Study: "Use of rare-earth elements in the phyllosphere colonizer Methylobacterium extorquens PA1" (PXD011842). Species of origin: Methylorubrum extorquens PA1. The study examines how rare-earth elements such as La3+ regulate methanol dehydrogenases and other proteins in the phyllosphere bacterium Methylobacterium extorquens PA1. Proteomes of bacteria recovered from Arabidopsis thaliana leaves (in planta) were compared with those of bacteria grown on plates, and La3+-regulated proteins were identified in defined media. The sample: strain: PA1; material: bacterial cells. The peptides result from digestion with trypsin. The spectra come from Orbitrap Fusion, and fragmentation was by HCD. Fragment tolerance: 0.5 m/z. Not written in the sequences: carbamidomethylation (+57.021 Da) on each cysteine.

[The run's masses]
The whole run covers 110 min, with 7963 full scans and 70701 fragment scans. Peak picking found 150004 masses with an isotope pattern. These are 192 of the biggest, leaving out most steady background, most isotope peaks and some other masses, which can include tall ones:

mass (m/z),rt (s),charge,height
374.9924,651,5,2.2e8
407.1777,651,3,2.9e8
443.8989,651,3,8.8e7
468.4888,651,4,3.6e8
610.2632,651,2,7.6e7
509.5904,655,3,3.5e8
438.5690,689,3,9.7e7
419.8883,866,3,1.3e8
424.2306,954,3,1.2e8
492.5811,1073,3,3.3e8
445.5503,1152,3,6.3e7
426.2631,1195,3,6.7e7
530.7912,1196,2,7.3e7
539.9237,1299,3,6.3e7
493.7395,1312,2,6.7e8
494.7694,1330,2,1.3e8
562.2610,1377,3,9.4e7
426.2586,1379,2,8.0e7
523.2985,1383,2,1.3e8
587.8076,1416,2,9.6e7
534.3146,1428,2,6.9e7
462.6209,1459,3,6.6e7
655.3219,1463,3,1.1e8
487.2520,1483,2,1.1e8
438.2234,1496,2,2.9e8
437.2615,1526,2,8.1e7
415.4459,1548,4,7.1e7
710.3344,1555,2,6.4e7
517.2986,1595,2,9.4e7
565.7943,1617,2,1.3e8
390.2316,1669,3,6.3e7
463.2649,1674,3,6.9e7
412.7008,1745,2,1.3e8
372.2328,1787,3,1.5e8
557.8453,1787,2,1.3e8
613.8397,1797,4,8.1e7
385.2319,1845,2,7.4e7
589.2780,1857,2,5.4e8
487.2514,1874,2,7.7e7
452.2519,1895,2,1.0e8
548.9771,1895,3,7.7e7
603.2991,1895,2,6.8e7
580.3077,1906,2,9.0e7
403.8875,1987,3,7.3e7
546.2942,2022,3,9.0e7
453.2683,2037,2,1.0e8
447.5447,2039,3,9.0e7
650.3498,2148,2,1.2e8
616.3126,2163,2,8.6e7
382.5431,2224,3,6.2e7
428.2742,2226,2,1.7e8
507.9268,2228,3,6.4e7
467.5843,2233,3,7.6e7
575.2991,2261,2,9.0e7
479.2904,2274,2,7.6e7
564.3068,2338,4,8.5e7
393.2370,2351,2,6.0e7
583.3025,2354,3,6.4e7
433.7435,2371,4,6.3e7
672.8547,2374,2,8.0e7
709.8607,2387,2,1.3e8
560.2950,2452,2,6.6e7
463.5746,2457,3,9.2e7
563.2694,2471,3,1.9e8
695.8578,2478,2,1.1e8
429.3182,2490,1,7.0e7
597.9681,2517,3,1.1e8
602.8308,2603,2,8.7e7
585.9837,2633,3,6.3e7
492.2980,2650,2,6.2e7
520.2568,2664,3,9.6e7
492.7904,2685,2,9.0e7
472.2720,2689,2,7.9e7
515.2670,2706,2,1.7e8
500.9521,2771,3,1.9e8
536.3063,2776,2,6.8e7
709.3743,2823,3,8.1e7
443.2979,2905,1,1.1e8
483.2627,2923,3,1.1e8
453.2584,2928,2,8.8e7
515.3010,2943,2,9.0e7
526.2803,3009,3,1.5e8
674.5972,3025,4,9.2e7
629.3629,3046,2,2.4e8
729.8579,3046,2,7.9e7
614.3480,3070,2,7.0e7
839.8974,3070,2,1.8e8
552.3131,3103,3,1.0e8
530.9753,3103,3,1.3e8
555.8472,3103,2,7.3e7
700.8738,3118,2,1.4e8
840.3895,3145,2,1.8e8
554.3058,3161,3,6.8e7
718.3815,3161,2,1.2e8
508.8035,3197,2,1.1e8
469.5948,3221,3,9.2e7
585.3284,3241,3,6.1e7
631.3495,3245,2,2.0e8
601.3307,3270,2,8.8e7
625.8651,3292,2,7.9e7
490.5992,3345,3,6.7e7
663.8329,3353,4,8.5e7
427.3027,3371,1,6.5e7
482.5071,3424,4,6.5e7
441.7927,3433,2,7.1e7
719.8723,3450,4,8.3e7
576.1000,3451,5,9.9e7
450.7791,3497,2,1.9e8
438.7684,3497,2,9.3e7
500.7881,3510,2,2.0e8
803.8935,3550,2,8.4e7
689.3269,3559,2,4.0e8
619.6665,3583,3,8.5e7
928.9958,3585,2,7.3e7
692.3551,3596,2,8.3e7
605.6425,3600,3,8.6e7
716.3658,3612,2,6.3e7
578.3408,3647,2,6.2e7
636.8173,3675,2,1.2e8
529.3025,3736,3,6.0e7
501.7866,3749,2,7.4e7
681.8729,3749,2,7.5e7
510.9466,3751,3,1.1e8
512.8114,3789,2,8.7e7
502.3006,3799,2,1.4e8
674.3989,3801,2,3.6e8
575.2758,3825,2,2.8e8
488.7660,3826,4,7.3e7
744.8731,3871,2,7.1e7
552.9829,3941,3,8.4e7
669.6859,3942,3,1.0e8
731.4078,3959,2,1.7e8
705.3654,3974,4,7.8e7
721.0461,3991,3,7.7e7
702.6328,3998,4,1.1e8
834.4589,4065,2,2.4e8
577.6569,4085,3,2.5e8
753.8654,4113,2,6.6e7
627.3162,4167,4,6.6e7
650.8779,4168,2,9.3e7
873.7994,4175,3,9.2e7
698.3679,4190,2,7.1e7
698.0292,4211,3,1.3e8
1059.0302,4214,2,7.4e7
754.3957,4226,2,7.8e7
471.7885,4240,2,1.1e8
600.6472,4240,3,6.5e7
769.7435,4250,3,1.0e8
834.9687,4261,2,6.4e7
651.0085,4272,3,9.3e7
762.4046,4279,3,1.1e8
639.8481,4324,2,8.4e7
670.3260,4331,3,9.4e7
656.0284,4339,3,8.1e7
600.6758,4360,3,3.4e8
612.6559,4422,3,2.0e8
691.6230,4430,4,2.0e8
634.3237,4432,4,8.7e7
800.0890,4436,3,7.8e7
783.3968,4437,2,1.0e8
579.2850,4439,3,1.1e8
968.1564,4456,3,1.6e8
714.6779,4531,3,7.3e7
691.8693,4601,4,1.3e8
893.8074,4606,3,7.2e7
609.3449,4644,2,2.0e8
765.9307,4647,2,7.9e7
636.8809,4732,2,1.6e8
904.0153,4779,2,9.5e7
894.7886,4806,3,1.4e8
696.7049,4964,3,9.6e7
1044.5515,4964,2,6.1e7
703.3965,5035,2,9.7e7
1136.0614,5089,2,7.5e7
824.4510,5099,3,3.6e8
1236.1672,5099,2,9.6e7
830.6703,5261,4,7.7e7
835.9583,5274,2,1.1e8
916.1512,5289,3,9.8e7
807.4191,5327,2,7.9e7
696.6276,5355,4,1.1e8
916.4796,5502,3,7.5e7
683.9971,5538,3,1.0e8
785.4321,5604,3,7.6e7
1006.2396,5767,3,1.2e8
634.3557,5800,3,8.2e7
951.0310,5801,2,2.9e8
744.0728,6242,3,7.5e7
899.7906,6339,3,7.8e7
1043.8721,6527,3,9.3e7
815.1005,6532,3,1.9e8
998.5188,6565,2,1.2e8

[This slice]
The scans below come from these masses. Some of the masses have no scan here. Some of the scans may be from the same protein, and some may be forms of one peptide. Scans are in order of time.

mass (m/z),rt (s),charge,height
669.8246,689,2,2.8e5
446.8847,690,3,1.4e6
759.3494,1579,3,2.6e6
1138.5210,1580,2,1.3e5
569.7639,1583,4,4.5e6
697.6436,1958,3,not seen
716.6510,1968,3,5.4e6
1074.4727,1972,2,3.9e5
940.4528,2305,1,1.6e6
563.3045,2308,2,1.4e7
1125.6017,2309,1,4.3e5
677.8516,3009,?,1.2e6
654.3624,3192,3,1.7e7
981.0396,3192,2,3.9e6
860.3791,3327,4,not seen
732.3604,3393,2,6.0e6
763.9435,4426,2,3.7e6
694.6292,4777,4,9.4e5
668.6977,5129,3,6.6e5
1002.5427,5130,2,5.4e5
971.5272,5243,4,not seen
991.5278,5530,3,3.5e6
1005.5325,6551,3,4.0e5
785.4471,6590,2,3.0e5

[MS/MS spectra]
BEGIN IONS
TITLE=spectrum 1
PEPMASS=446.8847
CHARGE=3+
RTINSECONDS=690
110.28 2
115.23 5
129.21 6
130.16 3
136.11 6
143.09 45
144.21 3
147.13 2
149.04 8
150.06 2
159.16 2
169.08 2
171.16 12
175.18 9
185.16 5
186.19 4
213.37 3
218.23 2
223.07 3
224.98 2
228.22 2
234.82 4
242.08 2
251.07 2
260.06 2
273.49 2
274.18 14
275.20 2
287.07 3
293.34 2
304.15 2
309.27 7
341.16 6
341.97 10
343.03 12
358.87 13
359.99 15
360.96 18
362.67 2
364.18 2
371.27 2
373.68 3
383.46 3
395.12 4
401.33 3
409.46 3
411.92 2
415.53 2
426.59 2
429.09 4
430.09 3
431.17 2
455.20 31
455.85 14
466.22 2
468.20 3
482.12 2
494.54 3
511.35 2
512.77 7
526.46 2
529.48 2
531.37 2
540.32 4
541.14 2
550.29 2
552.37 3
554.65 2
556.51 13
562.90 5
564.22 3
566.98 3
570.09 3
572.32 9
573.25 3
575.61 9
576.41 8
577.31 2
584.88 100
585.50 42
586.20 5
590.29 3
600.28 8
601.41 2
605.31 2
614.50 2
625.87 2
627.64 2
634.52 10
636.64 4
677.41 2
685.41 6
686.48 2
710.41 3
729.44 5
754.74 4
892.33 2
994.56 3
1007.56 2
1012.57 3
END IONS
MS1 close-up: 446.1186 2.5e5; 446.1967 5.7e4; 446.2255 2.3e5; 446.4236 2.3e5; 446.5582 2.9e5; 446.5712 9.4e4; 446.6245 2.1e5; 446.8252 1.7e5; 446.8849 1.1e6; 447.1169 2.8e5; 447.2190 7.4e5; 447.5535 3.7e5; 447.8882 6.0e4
Matches:
  AVGSDYEAQSRR 99%
Source protein: Trigger factor (tig, A9W5F4, Methylorubrum extorquens)
Peak assignments: Imm-Y 136.11; a(2) 143.09; b(2) 171.16; y(1) 175.18; b(3) 228.22; y(7)^2 455.20; y(8)^2 512.77; y(9)^2 556.51; y(10)^2 584.88; y(11)^2 634.52

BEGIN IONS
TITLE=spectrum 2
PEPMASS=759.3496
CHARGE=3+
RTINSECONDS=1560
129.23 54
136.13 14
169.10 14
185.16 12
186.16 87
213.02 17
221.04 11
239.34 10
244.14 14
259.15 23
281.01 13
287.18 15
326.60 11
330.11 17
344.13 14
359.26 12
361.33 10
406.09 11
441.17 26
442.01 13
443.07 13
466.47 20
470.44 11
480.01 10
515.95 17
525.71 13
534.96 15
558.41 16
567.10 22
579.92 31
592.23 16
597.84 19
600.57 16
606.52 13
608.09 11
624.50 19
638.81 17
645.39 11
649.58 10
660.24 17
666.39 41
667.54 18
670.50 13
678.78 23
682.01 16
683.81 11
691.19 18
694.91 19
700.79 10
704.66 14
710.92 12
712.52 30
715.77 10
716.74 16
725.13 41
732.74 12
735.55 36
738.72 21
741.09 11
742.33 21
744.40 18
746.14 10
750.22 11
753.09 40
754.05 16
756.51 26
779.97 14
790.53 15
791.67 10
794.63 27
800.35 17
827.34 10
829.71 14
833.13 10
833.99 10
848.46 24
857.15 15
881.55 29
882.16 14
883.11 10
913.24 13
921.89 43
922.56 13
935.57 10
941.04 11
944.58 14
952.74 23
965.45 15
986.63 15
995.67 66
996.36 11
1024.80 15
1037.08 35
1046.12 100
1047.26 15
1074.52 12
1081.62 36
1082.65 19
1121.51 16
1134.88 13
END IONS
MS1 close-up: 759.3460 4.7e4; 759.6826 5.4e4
Matches:
  GKTFEDEGTTEEASQAEYRK 99%
Source protein: Trigger factor (tig, A9W5F4, Methylorubrum extorquens)
Peak assignments: y(1)-H2O 129.23; Imm-Y 136.13; b(2) 186.16; b(3) 287.18; y(3) 466.47; y(5) 666.39; y(5)+i 667.54; y(13)^2 735.55; y(6) 794.63; y(14)^2 800.35; y(7) 881.55; y(16)^2 921.89; y(8) 952.74; b(9) 965.45; y(17)^2 995.67; y(18)^2 1046.12; y(9) 1081.62; y(9)+i 1082.65

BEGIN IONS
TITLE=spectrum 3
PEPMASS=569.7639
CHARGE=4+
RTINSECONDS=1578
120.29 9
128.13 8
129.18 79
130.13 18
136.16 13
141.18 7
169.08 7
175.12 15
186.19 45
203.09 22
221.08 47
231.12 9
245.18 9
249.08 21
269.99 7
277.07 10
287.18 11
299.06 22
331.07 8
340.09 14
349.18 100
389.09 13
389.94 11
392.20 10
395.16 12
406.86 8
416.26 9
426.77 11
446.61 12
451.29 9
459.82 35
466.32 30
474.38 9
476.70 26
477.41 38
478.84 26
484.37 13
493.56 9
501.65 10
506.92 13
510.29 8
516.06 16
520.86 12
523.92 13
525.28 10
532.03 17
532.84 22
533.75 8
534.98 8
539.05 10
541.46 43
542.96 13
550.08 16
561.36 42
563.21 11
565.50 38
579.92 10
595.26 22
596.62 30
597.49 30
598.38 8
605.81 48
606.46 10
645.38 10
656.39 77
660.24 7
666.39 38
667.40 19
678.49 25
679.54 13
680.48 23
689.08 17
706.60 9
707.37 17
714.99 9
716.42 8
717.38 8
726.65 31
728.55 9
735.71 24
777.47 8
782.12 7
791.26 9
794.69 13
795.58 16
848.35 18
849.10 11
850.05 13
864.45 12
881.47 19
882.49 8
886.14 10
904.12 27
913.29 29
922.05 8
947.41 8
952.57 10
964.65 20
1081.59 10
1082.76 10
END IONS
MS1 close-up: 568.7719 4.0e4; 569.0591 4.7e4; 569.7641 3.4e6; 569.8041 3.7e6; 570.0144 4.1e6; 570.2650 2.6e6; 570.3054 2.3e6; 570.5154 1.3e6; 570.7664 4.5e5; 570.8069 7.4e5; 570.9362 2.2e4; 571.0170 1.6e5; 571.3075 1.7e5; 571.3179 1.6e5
Same neutral mass as scan 2, at another charge and at about the same time. Shared peaks include scan 2's b(2), b(3), y(3), y(5), y(7), y(8), y(9) and y(16)^2.
Matches:
  GKTFEDEGTTEEASQAEYRK 99%
Source protein: Trigger factor (tig, A9W5F4, Methylorubrum extorquens)
Peak assignments: y(1)-H2O 129.18; Imm-Y 136.16; b(2)-NH3 169.08; b(2) 186.19; b(3) 287.18; b(4)-H2O 416.26; y(3) 466.32; y(9)^2 541.46; parent-H2O^4 565.50; y(4) 595.26; y(10)^2 605.81; y(11)^2 656.39; b(6)-H2O 660.24; y(5) 666.39; y(5)+i 667.40; y(6)-NH3 777.47; b(8) 864.45; y(7) 881.47; y(7)+i 882.49; y(16)^2 922.05; b(9)-H2O 947.41; y(8) 952.57; y(9) 1081.59

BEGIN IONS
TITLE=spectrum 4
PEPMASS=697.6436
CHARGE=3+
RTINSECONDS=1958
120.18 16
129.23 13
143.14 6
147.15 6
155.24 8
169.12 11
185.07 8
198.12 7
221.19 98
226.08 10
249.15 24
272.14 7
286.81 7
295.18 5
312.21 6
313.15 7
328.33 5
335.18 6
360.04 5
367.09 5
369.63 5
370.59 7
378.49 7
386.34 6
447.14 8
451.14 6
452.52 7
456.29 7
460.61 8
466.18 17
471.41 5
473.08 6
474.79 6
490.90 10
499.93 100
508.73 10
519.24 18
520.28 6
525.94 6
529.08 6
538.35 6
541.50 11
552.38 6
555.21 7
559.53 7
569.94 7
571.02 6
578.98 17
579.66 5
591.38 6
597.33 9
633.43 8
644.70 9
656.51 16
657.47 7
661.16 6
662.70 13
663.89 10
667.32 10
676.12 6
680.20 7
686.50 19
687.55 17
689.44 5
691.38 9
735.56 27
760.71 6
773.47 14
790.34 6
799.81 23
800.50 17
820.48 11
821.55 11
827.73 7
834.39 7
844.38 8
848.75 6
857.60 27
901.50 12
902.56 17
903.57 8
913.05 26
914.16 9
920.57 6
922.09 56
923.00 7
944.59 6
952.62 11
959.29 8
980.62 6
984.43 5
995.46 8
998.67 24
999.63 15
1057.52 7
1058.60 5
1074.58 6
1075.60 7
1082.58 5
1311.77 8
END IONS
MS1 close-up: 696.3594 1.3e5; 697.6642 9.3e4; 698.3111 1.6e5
Compared with scan 3, this peptide measures about 185.12 Da lighter. Shared peaks include that scan's y(3), y(8), y(9)^2, y(11)^2 and y(16)^2.
Matches:
  TFEDEGTTEEASQAEYRK 99%
Source protein: Trigger factor (tig, A9W5F4, Methylorubrum extorquens)
Peak assignments: Imm-F 120.18; y(1)-H2O 129.23; y(1) 147.15; a(2) 221.19; b(2) 249.15; y(3) 466.18; y(13)^3 490.90; y(9)^2 541.50; y(11)^2 656.51; y(13)^2 735.56; y(14)^2 799.81; y(15)^2 857.60; y(16)-H2O^2 913.05; y(16)^2 922.09; y(8) 952.62; y(17)^2 995.46; y(11) 1311.77

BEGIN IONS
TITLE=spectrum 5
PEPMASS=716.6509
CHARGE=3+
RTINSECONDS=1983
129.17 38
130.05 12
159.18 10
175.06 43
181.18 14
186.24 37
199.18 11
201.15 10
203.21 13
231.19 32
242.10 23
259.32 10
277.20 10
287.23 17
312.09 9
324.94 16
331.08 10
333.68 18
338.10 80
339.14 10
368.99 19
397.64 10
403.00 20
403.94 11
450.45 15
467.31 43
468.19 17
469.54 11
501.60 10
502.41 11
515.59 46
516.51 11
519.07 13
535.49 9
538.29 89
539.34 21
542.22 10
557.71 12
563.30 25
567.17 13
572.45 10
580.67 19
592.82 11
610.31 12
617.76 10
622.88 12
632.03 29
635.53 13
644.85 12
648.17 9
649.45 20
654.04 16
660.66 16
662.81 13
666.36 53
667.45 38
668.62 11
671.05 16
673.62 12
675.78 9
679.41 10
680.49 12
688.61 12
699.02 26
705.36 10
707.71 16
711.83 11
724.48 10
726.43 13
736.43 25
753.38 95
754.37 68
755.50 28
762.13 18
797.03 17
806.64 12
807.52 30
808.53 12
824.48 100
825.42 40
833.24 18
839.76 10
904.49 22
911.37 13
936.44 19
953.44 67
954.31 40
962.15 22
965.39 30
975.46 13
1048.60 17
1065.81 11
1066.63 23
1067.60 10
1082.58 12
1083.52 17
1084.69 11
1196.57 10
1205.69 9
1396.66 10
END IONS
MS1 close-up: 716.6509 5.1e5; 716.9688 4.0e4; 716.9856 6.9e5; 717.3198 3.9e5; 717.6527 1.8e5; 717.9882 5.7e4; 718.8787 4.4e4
Compared with scan 3, this peptide measures about 128.10 Da lighter. Shared peaks include that scan's b(2) and b(3). Moved by the same mass: that scan's y(3) to 338.10 (y(2) here), y(4) to 467.31 (y(3) here), y(5) to 538.29 (y(4) here), y(7) to 753.38 (y(6) here), y(8) to 824.48 (y(7) here).
Matches:
  GKTFEDEGTTEEASQAEYR 99%
Source protein: Trigger factor (tig, A9W5F4, Methylorubrum extorquens)
Peak assignments: y(1) 175.06; b(2) 186.24; b(3) 287.23; y(2) 338.10; y(3) 467.31; y(3)+i 468.19; y(4) 538.29; y(4)+i 539.34; b(5) 563.30; y(5) 666.36; y(6) 753.38; y(7) 824.48; y(7)+i 825.42; y(8)-NH3 936.44; y(8) 953.44; y(8)+i 954.31; b(9) 965.39; b(10) 1066.63; b(10)+i 1067.60; y(9) 1082.58

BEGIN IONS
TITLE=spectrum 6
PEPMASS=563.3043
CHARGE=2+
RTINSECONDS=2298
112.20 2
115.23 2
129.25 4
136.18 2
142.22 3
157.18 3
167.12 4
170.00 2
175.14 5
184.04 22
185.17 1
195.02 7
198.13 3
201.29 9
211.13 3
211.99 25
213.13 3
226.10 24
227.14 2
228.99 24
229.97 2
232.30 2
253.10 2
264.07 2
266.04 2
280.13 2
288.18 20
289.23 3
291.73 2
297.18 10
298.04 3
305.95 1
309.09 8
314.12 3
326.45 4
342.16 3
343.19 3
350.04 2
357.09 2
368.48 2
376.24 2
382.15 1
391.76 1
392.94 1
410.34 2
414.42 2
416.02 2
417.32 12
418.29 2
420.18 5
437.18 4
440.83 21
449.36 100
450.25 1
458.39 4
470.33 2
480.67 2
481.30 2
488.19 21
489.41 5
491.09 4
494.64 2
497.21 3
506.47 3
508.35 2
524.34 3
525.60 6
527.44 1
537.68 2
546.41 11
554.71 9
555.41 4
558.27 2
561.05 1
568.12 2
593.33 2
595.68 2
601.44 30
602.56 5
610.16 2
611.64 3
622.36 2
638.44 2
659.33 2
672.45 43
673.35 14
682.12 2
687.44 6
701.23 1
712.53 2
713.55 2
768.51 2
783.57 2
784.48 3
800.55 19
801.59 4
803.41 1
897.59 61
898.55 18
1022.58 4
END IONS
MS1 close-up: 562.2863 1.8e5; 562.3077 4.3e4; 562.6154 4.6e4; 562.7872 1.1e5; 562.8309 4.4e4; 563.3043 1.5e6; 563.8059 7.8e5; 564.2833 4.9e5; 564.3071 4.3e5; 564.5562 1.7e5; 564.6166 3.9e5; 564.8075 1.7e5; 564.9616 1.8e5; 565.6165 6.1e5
Matches:
  NNPQALAELR 99%
Source protein: Trigger factor (tig, A9W5F4, Methylorubrum extorquens)
Peak assignments: y(1)-H2O 157.18; y(1) 175.14; a(2) 201.29; b(2)-H2O 211.13; b(2)-NH3 211.99; b(2) 228.99; y(2) 288.18; b(3)-NH3 309.09; y(3) 417.32; y(3)+i 418.29; b(4)-NH3 437.18; y(8)^2 449.36; y(4) 488.19; y(9)^2 506.47; y(5) 601.44; y(5)+i 602.56; y(6) 672.45; y(6)+i 673.35; y(7)-NH3 783.57; y(7) 800.55; y(7)+i 801.59; y(8) 897.59; y(8)+i 898.55

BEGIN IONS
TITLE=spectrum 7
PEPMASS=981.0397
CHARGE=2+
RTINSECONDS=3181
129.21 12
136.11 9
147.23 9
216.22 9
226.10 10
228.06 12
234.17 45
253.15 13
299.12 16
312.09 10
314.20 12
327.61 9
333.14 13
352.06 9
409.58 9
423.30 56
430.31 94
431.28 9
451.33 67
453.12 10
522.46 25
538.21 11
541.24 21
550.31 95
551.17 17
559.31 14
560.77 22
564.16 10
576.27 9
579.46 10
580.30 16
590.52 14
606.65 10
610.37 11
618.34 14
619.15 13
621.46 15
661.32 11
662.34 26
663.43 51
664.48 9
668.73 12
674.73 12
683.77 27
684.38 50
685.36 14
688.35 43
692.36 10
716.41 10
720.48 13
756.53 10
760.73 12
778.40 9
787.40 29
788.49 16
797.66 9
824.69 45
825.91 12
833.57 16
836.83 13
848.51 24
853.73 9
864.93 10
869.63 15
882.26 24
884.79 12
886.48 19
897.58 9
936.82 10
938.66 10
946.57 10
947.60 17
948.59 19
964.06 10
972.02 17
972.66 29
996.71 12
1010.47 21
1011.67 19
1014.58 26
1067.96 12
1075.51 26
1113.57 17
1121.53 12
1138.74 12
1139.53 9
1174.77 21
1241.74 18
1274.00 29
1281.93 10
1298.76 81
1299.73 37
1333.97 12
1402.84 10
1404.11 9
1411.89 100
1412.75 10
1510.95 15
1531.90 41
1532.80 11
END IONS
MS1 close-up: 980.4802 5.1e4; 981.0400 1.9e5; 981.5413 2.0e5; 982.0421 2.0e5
Matches:
  VVDHVLGQVQVVEEPVSK 99%
Source protein: Trigger factor (tig, A9W5F4, Methylorubrum extorquens)
Peak assignments: y(1)-H2O 129.21; y(1) 147.23; y(2)-H2O 216.22; y(2) 234.17; b(3) 314.20; y(3) 333.14; a(4) 423.30; y(4) 430.31; y(4)+i 431.28; b(4) 451.33; b(5) 550.31; b(5)+i 551.17; y(5) 559.31; y(11)^2 621.46; b(6) 663.43; b(6)+i 664.48; y(6) 688.35; a(7) 692.36; b(7) 720.48; y(7) 787.40; y(7)+i 788.49; y(15)^2 824.69; b(8) 848.51; y(16)^2 882.26; y(8) 886.48; b(9) 947.60; parent-H2O^2 972.02; y(9) 1014.58; y(10) 1113.57; b(11) 1174.77; y(11) 1241.74; y(12) 1298.76; y(12)+i 1299.73; b(13) 1402.84; y(13) 1411.89; y(13)+i 1412.75; y(14) 1510.95; b(14) 1531.90; b(14)+i 1532.80

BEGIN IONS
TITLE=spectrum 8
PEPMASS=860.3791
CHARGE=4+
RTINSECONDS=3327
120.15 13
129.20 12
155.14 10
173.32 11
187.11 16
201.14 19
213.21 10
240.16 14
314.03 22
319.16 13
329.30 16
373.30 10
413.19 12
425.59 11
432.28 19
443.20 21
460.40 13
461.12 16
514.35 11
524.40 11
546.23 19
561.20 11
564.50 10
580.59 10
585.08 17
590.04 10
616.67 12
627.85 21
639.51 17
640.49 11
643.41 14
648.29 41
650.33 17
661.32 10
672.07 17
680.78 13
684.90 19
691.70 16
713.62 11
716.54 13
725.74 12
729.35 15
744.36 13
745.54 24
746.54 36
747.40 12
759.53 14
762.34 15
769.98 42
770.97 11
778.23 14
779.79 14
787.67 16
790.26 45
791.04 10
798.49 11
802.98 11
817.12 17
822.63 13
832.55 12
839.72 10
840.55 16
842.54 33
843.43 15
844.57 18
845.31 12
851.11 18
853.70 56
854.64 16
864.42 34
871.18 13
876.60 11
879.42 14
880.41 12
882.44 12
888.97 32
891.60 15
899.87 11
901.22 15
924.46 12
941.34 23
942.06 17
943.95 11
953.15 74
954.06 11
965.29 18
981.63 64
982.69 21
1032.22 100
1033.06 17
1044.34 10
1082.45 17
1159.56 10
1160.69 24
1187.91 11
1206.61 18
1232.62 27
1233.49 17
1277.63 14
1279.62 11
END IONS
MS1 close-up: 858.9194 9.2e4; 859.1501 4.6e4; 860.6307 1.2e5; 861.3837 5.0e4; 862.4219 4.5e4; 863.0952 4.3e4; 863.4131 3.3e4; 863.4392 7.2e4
Matches:
  EALFAEDDEADAVTGGAATDEKPSESNNEAAADK 99%
Source protein: Trigger factor (tig, A9W5F4, Methylorubrum extorquens)
Peak assignments: Imm-F 120.15; b(2) 201.14; b(5)-H2O 514.35; b(6)-H2O 643.41; b(6) 661.32; y(8) 832.55; y(16)^2 853.70; y(17)^2 888.97; y(18)^2 924.46; y(19)^2 953.15; y(20)^2 981.63; y(21)^2 1032.22; b(11) 1206.61; y(12) 1232.62; y(12)+i 1233.49; b(12) 1277.63

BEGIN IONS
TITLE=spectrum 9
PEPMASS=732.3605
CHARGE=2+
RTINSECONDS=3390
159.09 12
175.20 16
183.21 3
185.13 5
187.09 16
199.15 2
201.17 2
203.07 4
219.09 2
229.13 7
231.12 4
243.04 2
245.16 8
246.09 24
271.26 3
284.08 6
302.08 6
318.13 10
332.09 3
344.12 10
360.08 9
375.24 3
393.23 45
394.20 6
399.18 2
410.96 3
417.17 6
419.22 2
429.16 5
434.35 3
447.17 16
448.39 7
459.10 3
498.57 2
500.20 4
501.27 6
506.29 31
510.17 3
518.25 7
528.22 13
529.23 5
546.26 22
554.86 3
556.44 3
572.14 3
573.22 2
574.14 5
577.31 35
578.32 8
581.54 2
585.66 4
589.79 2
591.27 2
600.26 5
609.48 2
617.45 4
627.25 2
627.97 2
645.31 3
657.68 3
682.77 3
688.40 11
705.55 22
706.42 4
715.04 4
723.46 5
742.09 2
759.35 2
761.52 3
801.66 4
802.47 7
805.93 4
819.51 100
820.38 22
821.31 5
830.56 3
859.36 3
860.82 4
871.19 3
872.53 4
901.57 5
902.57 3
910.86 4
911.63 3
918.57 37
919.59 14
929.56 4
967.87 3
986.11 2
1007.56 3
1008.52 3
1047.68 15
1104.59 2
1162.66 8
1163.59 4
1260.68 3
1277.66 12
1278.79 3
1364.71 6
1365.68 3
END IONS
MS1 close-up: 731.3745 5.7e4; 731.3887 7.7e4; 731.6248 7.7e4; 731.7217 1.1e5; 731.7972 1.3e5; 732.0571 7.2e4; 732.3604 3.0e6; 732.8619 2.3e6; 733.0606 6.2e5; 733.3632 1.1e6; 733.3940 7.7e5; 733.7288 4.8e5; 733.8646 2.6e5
Matches:
  VSDDEVNQALFAR 99%
Source protein: Trigger factor (tig, A9W5F4, Methylorubrum extorquens)
Peak assignments: a(2) 159.09; y(1) 175.20; b(2) 187.09; y(2)-NH3 229.13; y(2) 246.09; b(3)-H2O 284.08; y(3)-H2O 375.24; y(3) 393.23; y(3)+i 394.20; b(4)-H2O 399.18; b(4) 417.17; y(4) 506.29; a(5) 518.25; b(5)-H2O 528.22; b(5) 546.26; y(5) 577.31; y(5)+i 578.32; b(6)-H2O 627.25; b(6) 645.31; y(6)-NH3 688.40; y(6) 705.55; y(6)+i 706.42; b(7) 759.35; y(7)-NH3 802.47; y(7) 819.51; y(7)+i 820.38; y(8)-NH3 901.57; y(8)-NH3+i 902.57; y(8) 918.57; y(8)+i 919.59; y(9) 1047.68; y(10) 1162.66; y(10)+i 1163.59; y(11)-NH3 1260.68; y(11) 1277.66; y(11)+i 1278.79; y(12) 1364.71; y(12)+i 1365.68

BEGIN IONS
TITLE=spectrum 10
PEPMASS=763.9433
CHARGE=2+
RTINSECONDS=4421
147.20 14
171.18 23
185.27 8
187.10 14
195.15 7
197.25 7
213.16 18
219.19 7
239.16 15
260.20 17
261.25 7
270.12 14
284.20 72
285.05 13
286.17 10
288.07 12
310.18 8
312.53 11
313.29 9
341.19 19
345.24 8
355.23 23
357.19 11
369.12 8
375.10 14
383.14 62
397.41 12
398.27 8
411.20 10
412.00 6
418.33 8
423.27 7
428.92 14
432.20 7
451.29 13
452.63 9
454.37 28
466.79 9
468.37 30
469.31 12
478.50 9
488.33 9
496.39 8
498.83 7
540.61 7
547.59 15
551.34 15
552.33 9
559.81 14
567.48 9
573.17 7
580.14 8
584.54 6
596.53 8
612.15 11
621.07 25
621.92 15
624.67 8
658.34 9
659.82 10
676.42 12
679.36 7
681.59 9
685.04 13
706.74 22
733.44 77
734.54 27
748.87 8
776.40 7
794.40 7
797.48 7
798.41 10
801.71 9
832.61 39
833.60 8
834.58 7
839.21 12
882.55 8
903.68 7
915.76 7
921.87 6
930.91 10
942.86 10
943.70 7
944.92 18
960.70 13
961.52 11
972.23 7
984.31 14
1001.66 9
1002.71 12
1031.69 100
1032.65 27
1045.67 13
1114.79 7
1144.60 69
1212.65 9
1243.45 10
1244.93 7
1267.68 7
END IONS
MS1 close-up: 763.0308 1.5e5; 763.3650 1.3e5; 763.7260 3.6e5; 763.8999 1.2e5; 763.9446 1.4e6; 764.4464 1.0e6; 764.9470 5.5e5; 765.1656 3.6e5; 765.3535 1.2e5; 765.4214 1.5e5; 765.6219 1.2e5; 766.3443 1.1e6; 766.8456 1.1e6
Matches:
  LGLVLAQVGETADIK 99%
Source protein: Trigger factor (tig, A9W5F4, Methylorubrum extorquens)
Peak assignments: y(1) 147.20; b(2) 171.18; y(2) 260.20; b(3) 284.20; a(4) 355.23; y(3)-H2O 357.19; y(3) 375.10; b(4) 383.14; a(5) 468.37; b(5)-H2O 478.50; b(5) 496.39; y(5) 547.59; b(6) 567.48; y(11)^2 573.17; y(6)-H2O 658.34; y(6) 676.42; y(7) 733.44; y(7)+i 734.54; b(8) 794.40; y(8) 832.61; y(9) 960.70; y(10) 1031.69; y(10)+i 1032.65; y(11) 1144.60; b(13) 1267.68

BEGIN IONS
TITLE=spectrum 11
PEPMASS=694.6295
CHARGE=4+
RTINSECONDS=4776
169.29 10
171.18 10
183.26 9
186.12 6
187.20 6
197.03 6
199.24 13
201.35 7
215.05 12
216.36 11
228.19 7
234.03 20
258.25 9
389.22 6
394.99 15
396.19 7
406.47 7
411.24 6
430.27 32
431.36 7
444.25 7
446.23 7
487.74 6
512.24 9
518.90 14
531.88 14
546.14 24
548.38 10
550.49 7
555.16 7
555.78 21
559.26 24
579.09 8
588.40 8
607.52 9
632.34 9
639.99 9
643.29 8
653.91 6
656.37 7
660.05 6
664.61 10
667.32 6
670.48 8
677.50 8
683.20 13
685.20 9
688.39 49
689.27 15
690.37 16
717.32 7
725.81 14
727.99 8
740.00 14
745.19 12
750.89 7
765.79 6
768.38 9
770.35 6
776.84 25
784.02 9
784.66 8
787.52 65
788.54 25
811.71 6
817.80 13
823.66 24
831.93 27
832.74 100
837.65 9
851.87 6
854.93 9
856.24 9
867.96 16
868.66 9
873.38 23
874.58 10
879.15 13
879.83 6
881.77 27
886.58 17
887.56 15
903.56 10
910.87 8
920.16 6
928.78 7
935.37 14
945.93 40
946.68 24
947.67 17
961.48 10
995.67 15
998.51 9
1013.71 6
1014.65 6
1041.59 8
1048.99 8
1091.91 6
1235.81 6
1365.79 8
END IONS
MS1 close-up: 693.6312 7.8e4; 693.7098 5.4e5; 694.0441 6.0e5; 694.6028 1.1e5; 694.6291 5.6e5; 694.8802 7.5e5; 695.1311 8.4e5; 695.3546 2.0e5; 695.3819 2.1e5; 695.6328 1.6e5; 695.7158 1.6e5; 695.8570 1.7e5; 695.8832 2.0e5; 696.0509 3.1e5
Relative to scan 7, this peptide measures about 814.42 Da heavier. The peaks in common include that scan's y(2), y(4), y(5), y(6), y(7) and y(8).
Matches:
  APLFEEKVVDHVLGQVQVVEEPVSK 99%
Source protein: Trigger factor (tig, A9W5F4, Methylorubrum extorquens)
Peak assignments: b(2) 169.29; y(2) 234.03; b(4)-H2O 411.24; y(4) 430.27; y(4)+i 431.36; y(5) 559.26; y(16)^3 or b(16)^3 588.40; b(12)^2 683.20; y(6) 688.39; y(6)+i 689.27; parent-H2O^4 690.37; b(14)^2 768.38; y(7)-NH3 770.35; y(7) 787.52; y(7)+i 788.54; b(15)^2 831.93; y(8) 886.58; b(17)^2 945.93; b(9) 1013.71

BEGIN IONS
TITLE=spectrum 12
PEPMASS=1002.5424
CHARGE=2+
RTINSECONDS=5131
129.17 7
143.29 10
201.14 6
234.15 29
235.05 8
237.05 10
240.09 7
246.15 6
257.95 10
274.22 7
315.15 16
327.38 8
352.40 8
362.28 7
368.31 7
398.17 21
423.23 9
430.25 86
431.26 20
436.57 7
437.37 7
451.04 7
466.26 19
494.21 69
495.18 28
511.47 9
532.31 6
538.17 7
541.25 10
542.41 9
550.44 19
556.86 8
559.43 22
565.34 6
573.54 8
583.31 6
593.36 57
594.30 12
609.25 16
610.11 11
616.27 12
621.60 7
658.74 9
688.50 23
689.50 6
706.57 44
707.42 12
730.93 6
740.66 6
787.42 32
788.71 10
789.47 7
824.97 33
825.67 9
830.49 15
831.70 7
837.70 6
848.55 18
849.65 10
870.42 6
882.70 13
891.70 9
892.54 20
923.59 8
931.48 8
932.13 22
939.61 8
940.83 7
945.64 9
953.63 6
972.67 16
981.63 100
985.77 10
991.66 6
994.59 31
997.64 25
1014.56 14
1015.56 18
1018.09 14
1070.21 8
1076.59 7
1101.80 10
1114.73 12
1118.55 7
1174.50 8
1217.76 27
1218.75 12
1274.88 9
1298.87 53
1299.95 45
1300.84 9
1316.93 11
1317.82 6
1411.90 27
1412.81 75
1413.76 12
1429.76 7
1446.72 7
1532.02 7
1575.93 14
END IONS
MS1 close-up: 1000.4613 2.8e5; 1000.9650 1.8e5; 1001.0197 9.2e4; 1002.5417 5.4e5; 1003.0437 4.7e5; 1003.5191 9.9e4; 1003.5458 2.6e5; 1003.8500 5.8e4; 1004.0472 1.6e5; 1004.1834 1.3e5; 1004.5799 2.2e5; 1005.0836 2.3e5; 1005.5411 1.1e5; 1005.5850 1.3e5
Relative to scan 7, the neutral mass is about 43.01 Da heavier. Shared peaks include that scan's y(2), y(4), y(5), y(7), y(9), y(11)^2, y(12) and y(13). Moved by the same mass: that scan's b(4) to 494.21, b(5) to 593.36, b(6) to 706.57, b(8) to 891.70, b(11) to 1217.76.
Matches:
  [+43.0058]-VVDHVLGQVQVVEEPVSK 85%
Source protein: Trigger factor (tig, A9W5F4, Methylorubrum extorquens)
Peak assignments: y(1)-H2O 129.17; b(1) 143.29; y(2) 234.15; y(4) 430.25; y(4)+i 431.26; a(4) 466.26; b(4) 494.21; b(4)+i 495.18; y(5) 559.43; a(5) 565.34; b(5) 593.36; b(5)+i 594.30; y(11)^2 621.60; y(6) or b(6)-H2O 688.50; b(6) 706.57; b(6)+i 707.42; y(7) 787.42; b(8) 891.70; b(9)-H2O 972.67; y(9)-NH3 997.64; y(9) 1014.56; b(10)-NH3 1101.80; b(10) 1118.55; b(11) 1217.76; b(11)+i 1218.75; y(12) 1298.87; y(12)+i 1299.95; b(12) 1316.93; b(12)+i 1317.82; y(13) 1411.90

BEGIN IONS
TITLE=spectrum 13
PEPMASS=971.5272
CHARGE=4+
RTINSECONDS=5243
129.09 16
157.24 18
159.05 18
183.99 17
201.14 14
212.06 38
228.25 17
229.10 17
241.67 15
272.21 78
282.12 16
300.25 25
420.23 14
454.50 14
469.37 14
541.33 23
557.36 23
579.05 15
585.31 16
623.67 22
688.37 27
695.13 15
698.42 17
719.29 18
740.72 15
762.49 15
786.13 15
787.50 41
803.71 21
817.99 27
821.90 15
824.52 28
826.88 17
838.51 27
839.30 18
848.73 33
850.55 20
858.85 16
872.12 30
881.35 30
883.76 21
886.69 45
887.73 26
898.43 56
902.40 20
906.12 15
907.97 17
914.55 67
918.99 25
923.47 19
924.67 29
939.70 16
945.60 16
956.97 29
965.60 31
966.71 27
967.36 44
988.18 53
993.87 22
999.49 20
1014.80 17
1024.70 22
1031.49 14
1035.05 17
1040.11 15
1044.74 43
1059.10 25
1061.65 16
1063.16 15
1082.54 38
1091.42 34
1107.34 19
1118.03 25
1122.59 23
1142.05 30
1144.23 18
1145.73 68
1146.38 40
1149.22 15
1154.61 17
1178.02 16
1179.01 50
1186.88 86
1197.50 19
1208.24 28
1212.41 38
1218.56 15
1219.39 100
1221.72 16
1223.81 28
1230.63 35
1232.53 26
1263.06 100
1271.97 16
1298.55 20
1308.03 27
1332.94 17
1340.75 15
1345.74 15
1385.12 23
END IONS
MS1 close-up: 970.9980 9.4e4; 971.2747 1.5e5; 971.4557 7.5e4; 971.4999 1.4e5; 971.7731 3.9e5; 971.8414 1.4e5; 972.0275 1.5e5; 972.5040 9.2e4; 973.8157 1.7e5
Matches:
  NNPQALAELRAPLFEEKVVDHVLGQVQVVEEPVSK isolated at M+1 99%
Source protein: Trigger factor (tig, A9W5F4, Methylorubrum extorquens)
Peak assignments: b(4) 454.50; y(6) 688.37; b(13)^2 695.13; y(7) 787.50; b(8) 838.51; b(24)^3 881.35; y(8) 886.69; y(8)+i 887.73; y(9) 1014.80; y(29)^3 1082.54; b(11) 1179.01; b(21)^2 1186.88; y(11)-H2O 1223.81

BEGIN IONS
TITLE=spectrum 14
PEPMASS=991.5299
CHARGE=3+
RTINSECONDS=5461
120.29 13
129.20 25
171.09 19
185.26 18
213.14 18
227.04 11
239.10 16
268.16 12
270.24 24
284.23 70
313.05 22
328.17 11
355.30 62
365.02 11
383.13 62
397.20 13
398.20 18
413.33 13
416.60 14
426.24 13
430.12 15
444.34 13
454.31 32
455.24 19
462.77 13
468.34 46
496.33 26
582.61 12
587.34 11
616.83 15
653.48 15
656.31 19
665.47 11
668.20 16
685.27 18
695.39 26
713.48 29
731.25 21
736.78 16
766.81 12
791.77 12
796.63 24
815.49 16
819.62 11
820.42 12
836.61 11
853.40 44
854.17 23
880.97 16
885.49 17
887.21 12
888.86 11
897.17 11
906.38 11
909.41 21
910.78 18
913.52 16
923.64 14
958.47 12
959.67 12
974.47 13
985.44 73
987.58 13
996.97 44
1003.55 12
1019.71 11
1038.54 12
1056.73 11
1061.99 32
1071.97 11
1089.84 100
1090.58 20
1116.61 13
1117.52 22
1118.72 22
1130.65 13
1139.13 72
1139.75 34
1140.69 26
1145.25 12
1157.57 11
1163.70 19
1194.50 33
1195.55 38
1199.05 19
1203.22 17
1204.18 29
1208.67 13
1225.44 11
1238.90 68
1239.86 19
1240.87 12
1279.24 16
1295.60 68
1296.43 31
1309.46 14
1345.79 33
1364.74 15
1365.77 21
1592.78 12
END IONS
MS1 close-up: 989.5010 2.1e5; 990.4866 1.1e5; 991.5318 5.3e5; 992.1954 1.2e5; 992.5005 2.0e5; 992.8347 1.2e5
Against scan 10, the neutral mass is about 1445.70 Da heavier. Recurring here: scan 10's b(2), b(3), b(4) and b(5). Moved by the same mass, divided by the ion's charge: scan 10's y(1) to 1592.78 (y(14) here), y(11)^2 to 1295.60 (y(24)^2 here).
Matches:
  LGLVLAQVGETADIKVSDDEVN[+0.9840]QALFAR 55%
  LGLVLAQVGETADIKVSDDEVNQ[+0.9840]ALFAR 25%
The peaks do not settle the modification site.
Source protein: Trigger factor (tig, A9W5F4, Methylorubrum extorquens), if the peptide is right
Peak assignments under the best match: b(2) 171.09; b(3) 284.23; b(4) 383.13; b(5) 496.33; b(7) 695.39; y(7) 820.42; y(15)^2 853.40; y(16)^2 910.78; parent-H2O^3 985.44; y(18)^2 996.97; y(19)^2 1061.99; y(20)^2 1089.84; y(21)^2 1139.75; y(10) 1163.70; b(23)^2 1199.05; y(23)^2 1238.90; y(24)^2 1295.60; y(12) 1365.77; y(14) 1592.78

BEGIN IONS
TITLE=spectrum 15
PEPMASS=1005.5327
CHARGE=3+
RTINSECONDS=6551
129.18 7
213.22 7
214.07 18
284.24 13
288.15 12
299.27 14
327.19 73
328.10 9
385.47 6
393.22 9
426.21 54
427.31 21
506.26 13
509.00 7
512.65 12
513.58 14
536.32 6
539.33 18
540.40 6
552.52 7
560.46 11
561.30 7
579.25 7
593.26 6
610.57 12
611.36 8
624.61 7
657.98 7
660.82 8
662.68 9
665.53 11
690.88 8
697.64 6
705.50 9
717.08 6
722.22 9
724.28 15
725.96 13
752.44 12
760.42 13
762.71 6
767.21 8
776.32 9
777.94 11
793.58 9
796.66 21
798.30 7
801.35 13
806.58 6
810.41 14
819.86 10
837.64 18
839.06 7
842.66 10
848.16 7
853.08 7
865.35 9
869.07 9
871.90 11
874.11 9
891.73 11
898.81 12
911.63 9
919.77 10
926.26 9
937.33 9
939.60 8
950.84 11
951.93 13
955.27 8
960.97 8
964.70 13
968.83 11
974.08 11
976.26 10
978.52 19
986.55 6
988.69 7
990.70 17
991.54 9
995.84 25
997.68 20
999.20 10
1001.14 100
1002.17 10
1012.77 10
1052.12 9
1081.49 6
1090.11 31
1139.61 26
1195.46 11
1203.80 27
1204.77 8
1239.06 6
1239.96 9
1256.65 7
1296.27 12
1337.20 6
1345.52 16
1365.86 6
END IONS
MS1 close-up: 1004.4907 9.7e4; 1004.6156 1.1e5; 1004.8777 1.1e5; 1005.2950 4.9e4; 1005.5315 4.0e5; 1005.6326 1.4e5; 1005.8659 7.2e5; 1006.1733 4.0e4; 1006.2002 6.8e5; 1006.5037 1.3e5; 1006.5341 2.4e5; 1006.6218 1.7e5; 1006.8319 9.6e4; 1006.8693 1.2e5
Against scan 9, this peptide measures about 1550.87 Da heavier. The peaks in common include scan 9's y(3), y(4) and y(6).
Matches:
  [+43.0058]-LGLVLAQVGETADIKVSDDEVNQALFAR 90%
Source protein: Trigger factor (tig, A9W5F4, Methylorubrum extorquens)
Peak assignments: a(1) 129.18; b(2) 214.07; a(3) 299.27; b(3) 327.19; y(3) 393.22; b(4) 426.21; b(4)+i 427.31; y(4) 506.26; b(5) 539.33; b(5)+i 540.40; y(6) 705.50; b(15)^2 776.32; y(15)^2 853.08; y(19)-H2O^2 1052.12; y(23)^2 1239.06

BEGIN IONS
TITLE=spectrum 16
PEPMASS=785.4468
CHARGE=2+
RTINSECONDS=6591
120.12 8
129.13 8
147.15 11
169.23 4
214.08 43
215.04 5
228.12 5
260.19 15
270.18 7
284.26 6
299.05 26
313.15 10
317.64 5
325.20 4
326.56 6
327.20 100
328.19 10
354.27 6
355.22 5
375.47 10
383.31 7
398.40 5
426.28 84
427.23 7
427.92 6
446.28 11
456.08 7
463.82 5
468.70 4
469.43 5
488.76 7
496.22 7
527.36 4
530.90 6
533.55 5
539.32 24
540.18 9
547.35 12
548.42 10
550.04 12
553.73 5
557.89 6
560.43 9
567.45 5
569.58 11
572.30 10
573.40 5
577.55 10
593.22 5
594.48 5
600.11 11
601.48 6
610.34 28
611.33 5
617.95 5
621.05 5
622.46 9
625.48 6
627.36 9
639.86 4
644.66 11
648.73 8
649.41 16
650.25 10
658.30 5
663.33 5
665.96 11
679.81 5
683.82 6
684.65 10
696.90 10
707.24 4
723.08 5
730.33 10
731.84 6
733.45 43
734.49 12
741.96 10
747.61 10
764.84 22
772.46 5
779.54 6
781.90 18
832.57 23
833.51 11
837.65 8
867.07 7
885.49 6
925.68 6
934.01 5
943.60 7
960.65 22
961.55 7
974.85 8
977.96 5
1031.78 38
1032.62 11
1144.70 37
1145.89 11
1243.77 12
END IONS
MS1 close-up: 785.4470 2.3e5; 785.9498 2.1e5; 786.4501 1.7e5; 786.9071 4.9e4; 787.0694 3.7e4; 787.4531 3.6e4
Against scan 10, this peptide measures about 43.01 Da heavier. Recurring here: scan 10's y(2), y(3), y(5), y(7), y(8), y(9), y(10) and y(11). Shifted by that mass: scan 10's b(2) to 214.08, b(3) to 327.20, b(4) to 426.28, b(5) to 539.32, b(6) to 610.34.
Matches:
  [+43.0058]-LGLVLAQVGETADIK 85%
Source protein: Trigger factor (tig, A9W5F4, Methylorubrum extorquens)
Peak assignments: y(1) 147.15; b(2) 214.08; y(2) 260.19; a(3) 299.05; b(3) 327.20; y(3) 375.47; a(4) 398.40; b(4) 426.28; b(4)+i 427.23; y(4) 446.28; b(5) 539.32; b(5)+i 540.18; y(5) 547.35; b(6) 610.34; b(6)+i 611.33; y(12)^2 622.46; y(6)-H2O 658.30; y(7) 733.45; y(7)+i 734.49; y(8) 832.57; y(8)+i 833.51; b(8) 837.65; y(9)-NH3 943.60; y(9) 960.65; y(9)+i 961.55; y(10) 1031.78; y(10)+i 1032.62; y(11) 1144.70; y(11)+i 1145.89; y(12) 1243.77

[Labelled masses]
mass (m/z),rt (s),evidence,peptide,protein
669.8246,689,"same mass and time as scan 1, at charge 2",AVGSDYEAQSRR,tig
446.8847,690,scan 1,AVGSDYEAQSRR,tig
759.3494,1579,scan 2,GKTFEDEGTTEEASQAEYRK,tig
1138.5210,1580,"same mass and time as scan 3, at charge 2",GKTFEDEGTTEEASQAEYRK,tig
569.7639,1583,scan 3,GKTFEDEGTTEEASQAEYRK,tig
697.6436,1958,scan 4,TFEDEGTTEEASQAEYRK,tig
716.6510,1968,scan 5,GKTFEDEGTTEEASQAEYR,tig
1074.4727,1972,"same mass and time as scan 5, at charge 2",GKTFEDEGTTEEASQAEYR,tig
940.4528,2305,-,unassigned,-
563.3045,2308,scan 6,NNPQALAELR,tig
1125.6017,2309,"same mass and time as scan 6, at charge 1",NNPQALAELR,tig
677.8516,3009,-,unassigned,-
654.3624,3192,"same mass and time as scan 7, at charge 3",VVDHVLGQVQVVEEPVSK,tig
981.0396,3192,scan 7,VVDHVLGQVQVVEEPVSK,tig
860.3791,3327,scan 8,EALFAEDDEADAVTGGAATDEKPSESNNEAAADK,tig
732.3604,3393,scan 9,VSDDEVNQALFAR,tig
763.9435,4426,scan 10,LGLVLAQVGETADIK,tig
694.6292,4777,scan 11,APLFEEKVVDHVLGQVQVVEEPVSK,tig
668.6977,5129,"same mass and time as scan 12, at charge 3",[+43.0058]-VVDHVLGQVQVVEEPVSK,tig
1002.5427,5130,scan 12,[+43.0058]-VVDHVLGQVQVVEEPVSK,tig
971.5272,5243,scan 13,NNPQALAELRAPLFEEKVVDHVLGQVQVVEEPVSK isolated at M+1,tig
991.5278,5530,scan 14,LGLVLAQVGETADIKVSDDEVN[+0.9840]QALFAR (uncertain),"tig, if the peptide is right"
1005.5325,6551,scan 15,[+43.0058]-LGLVLAQVGETADIKVSDDEVNQALFAR,tig
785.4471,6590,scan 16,[+43.0058]-LGLVLAQVGETADIK,tig

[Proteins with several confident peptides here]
- Scans 1, 2, 3, 4, 5, 6, 7, 8, 9, 10, 11, 12, 13, 15 and 16: 12 peptides of Trigger factor (tig, A9W5F4, Methylorubrum extorquens). These scans cover residues 283-294, 336-355, 363-390 and 407-475 of its 478 residues. Scan 14 may belong here too.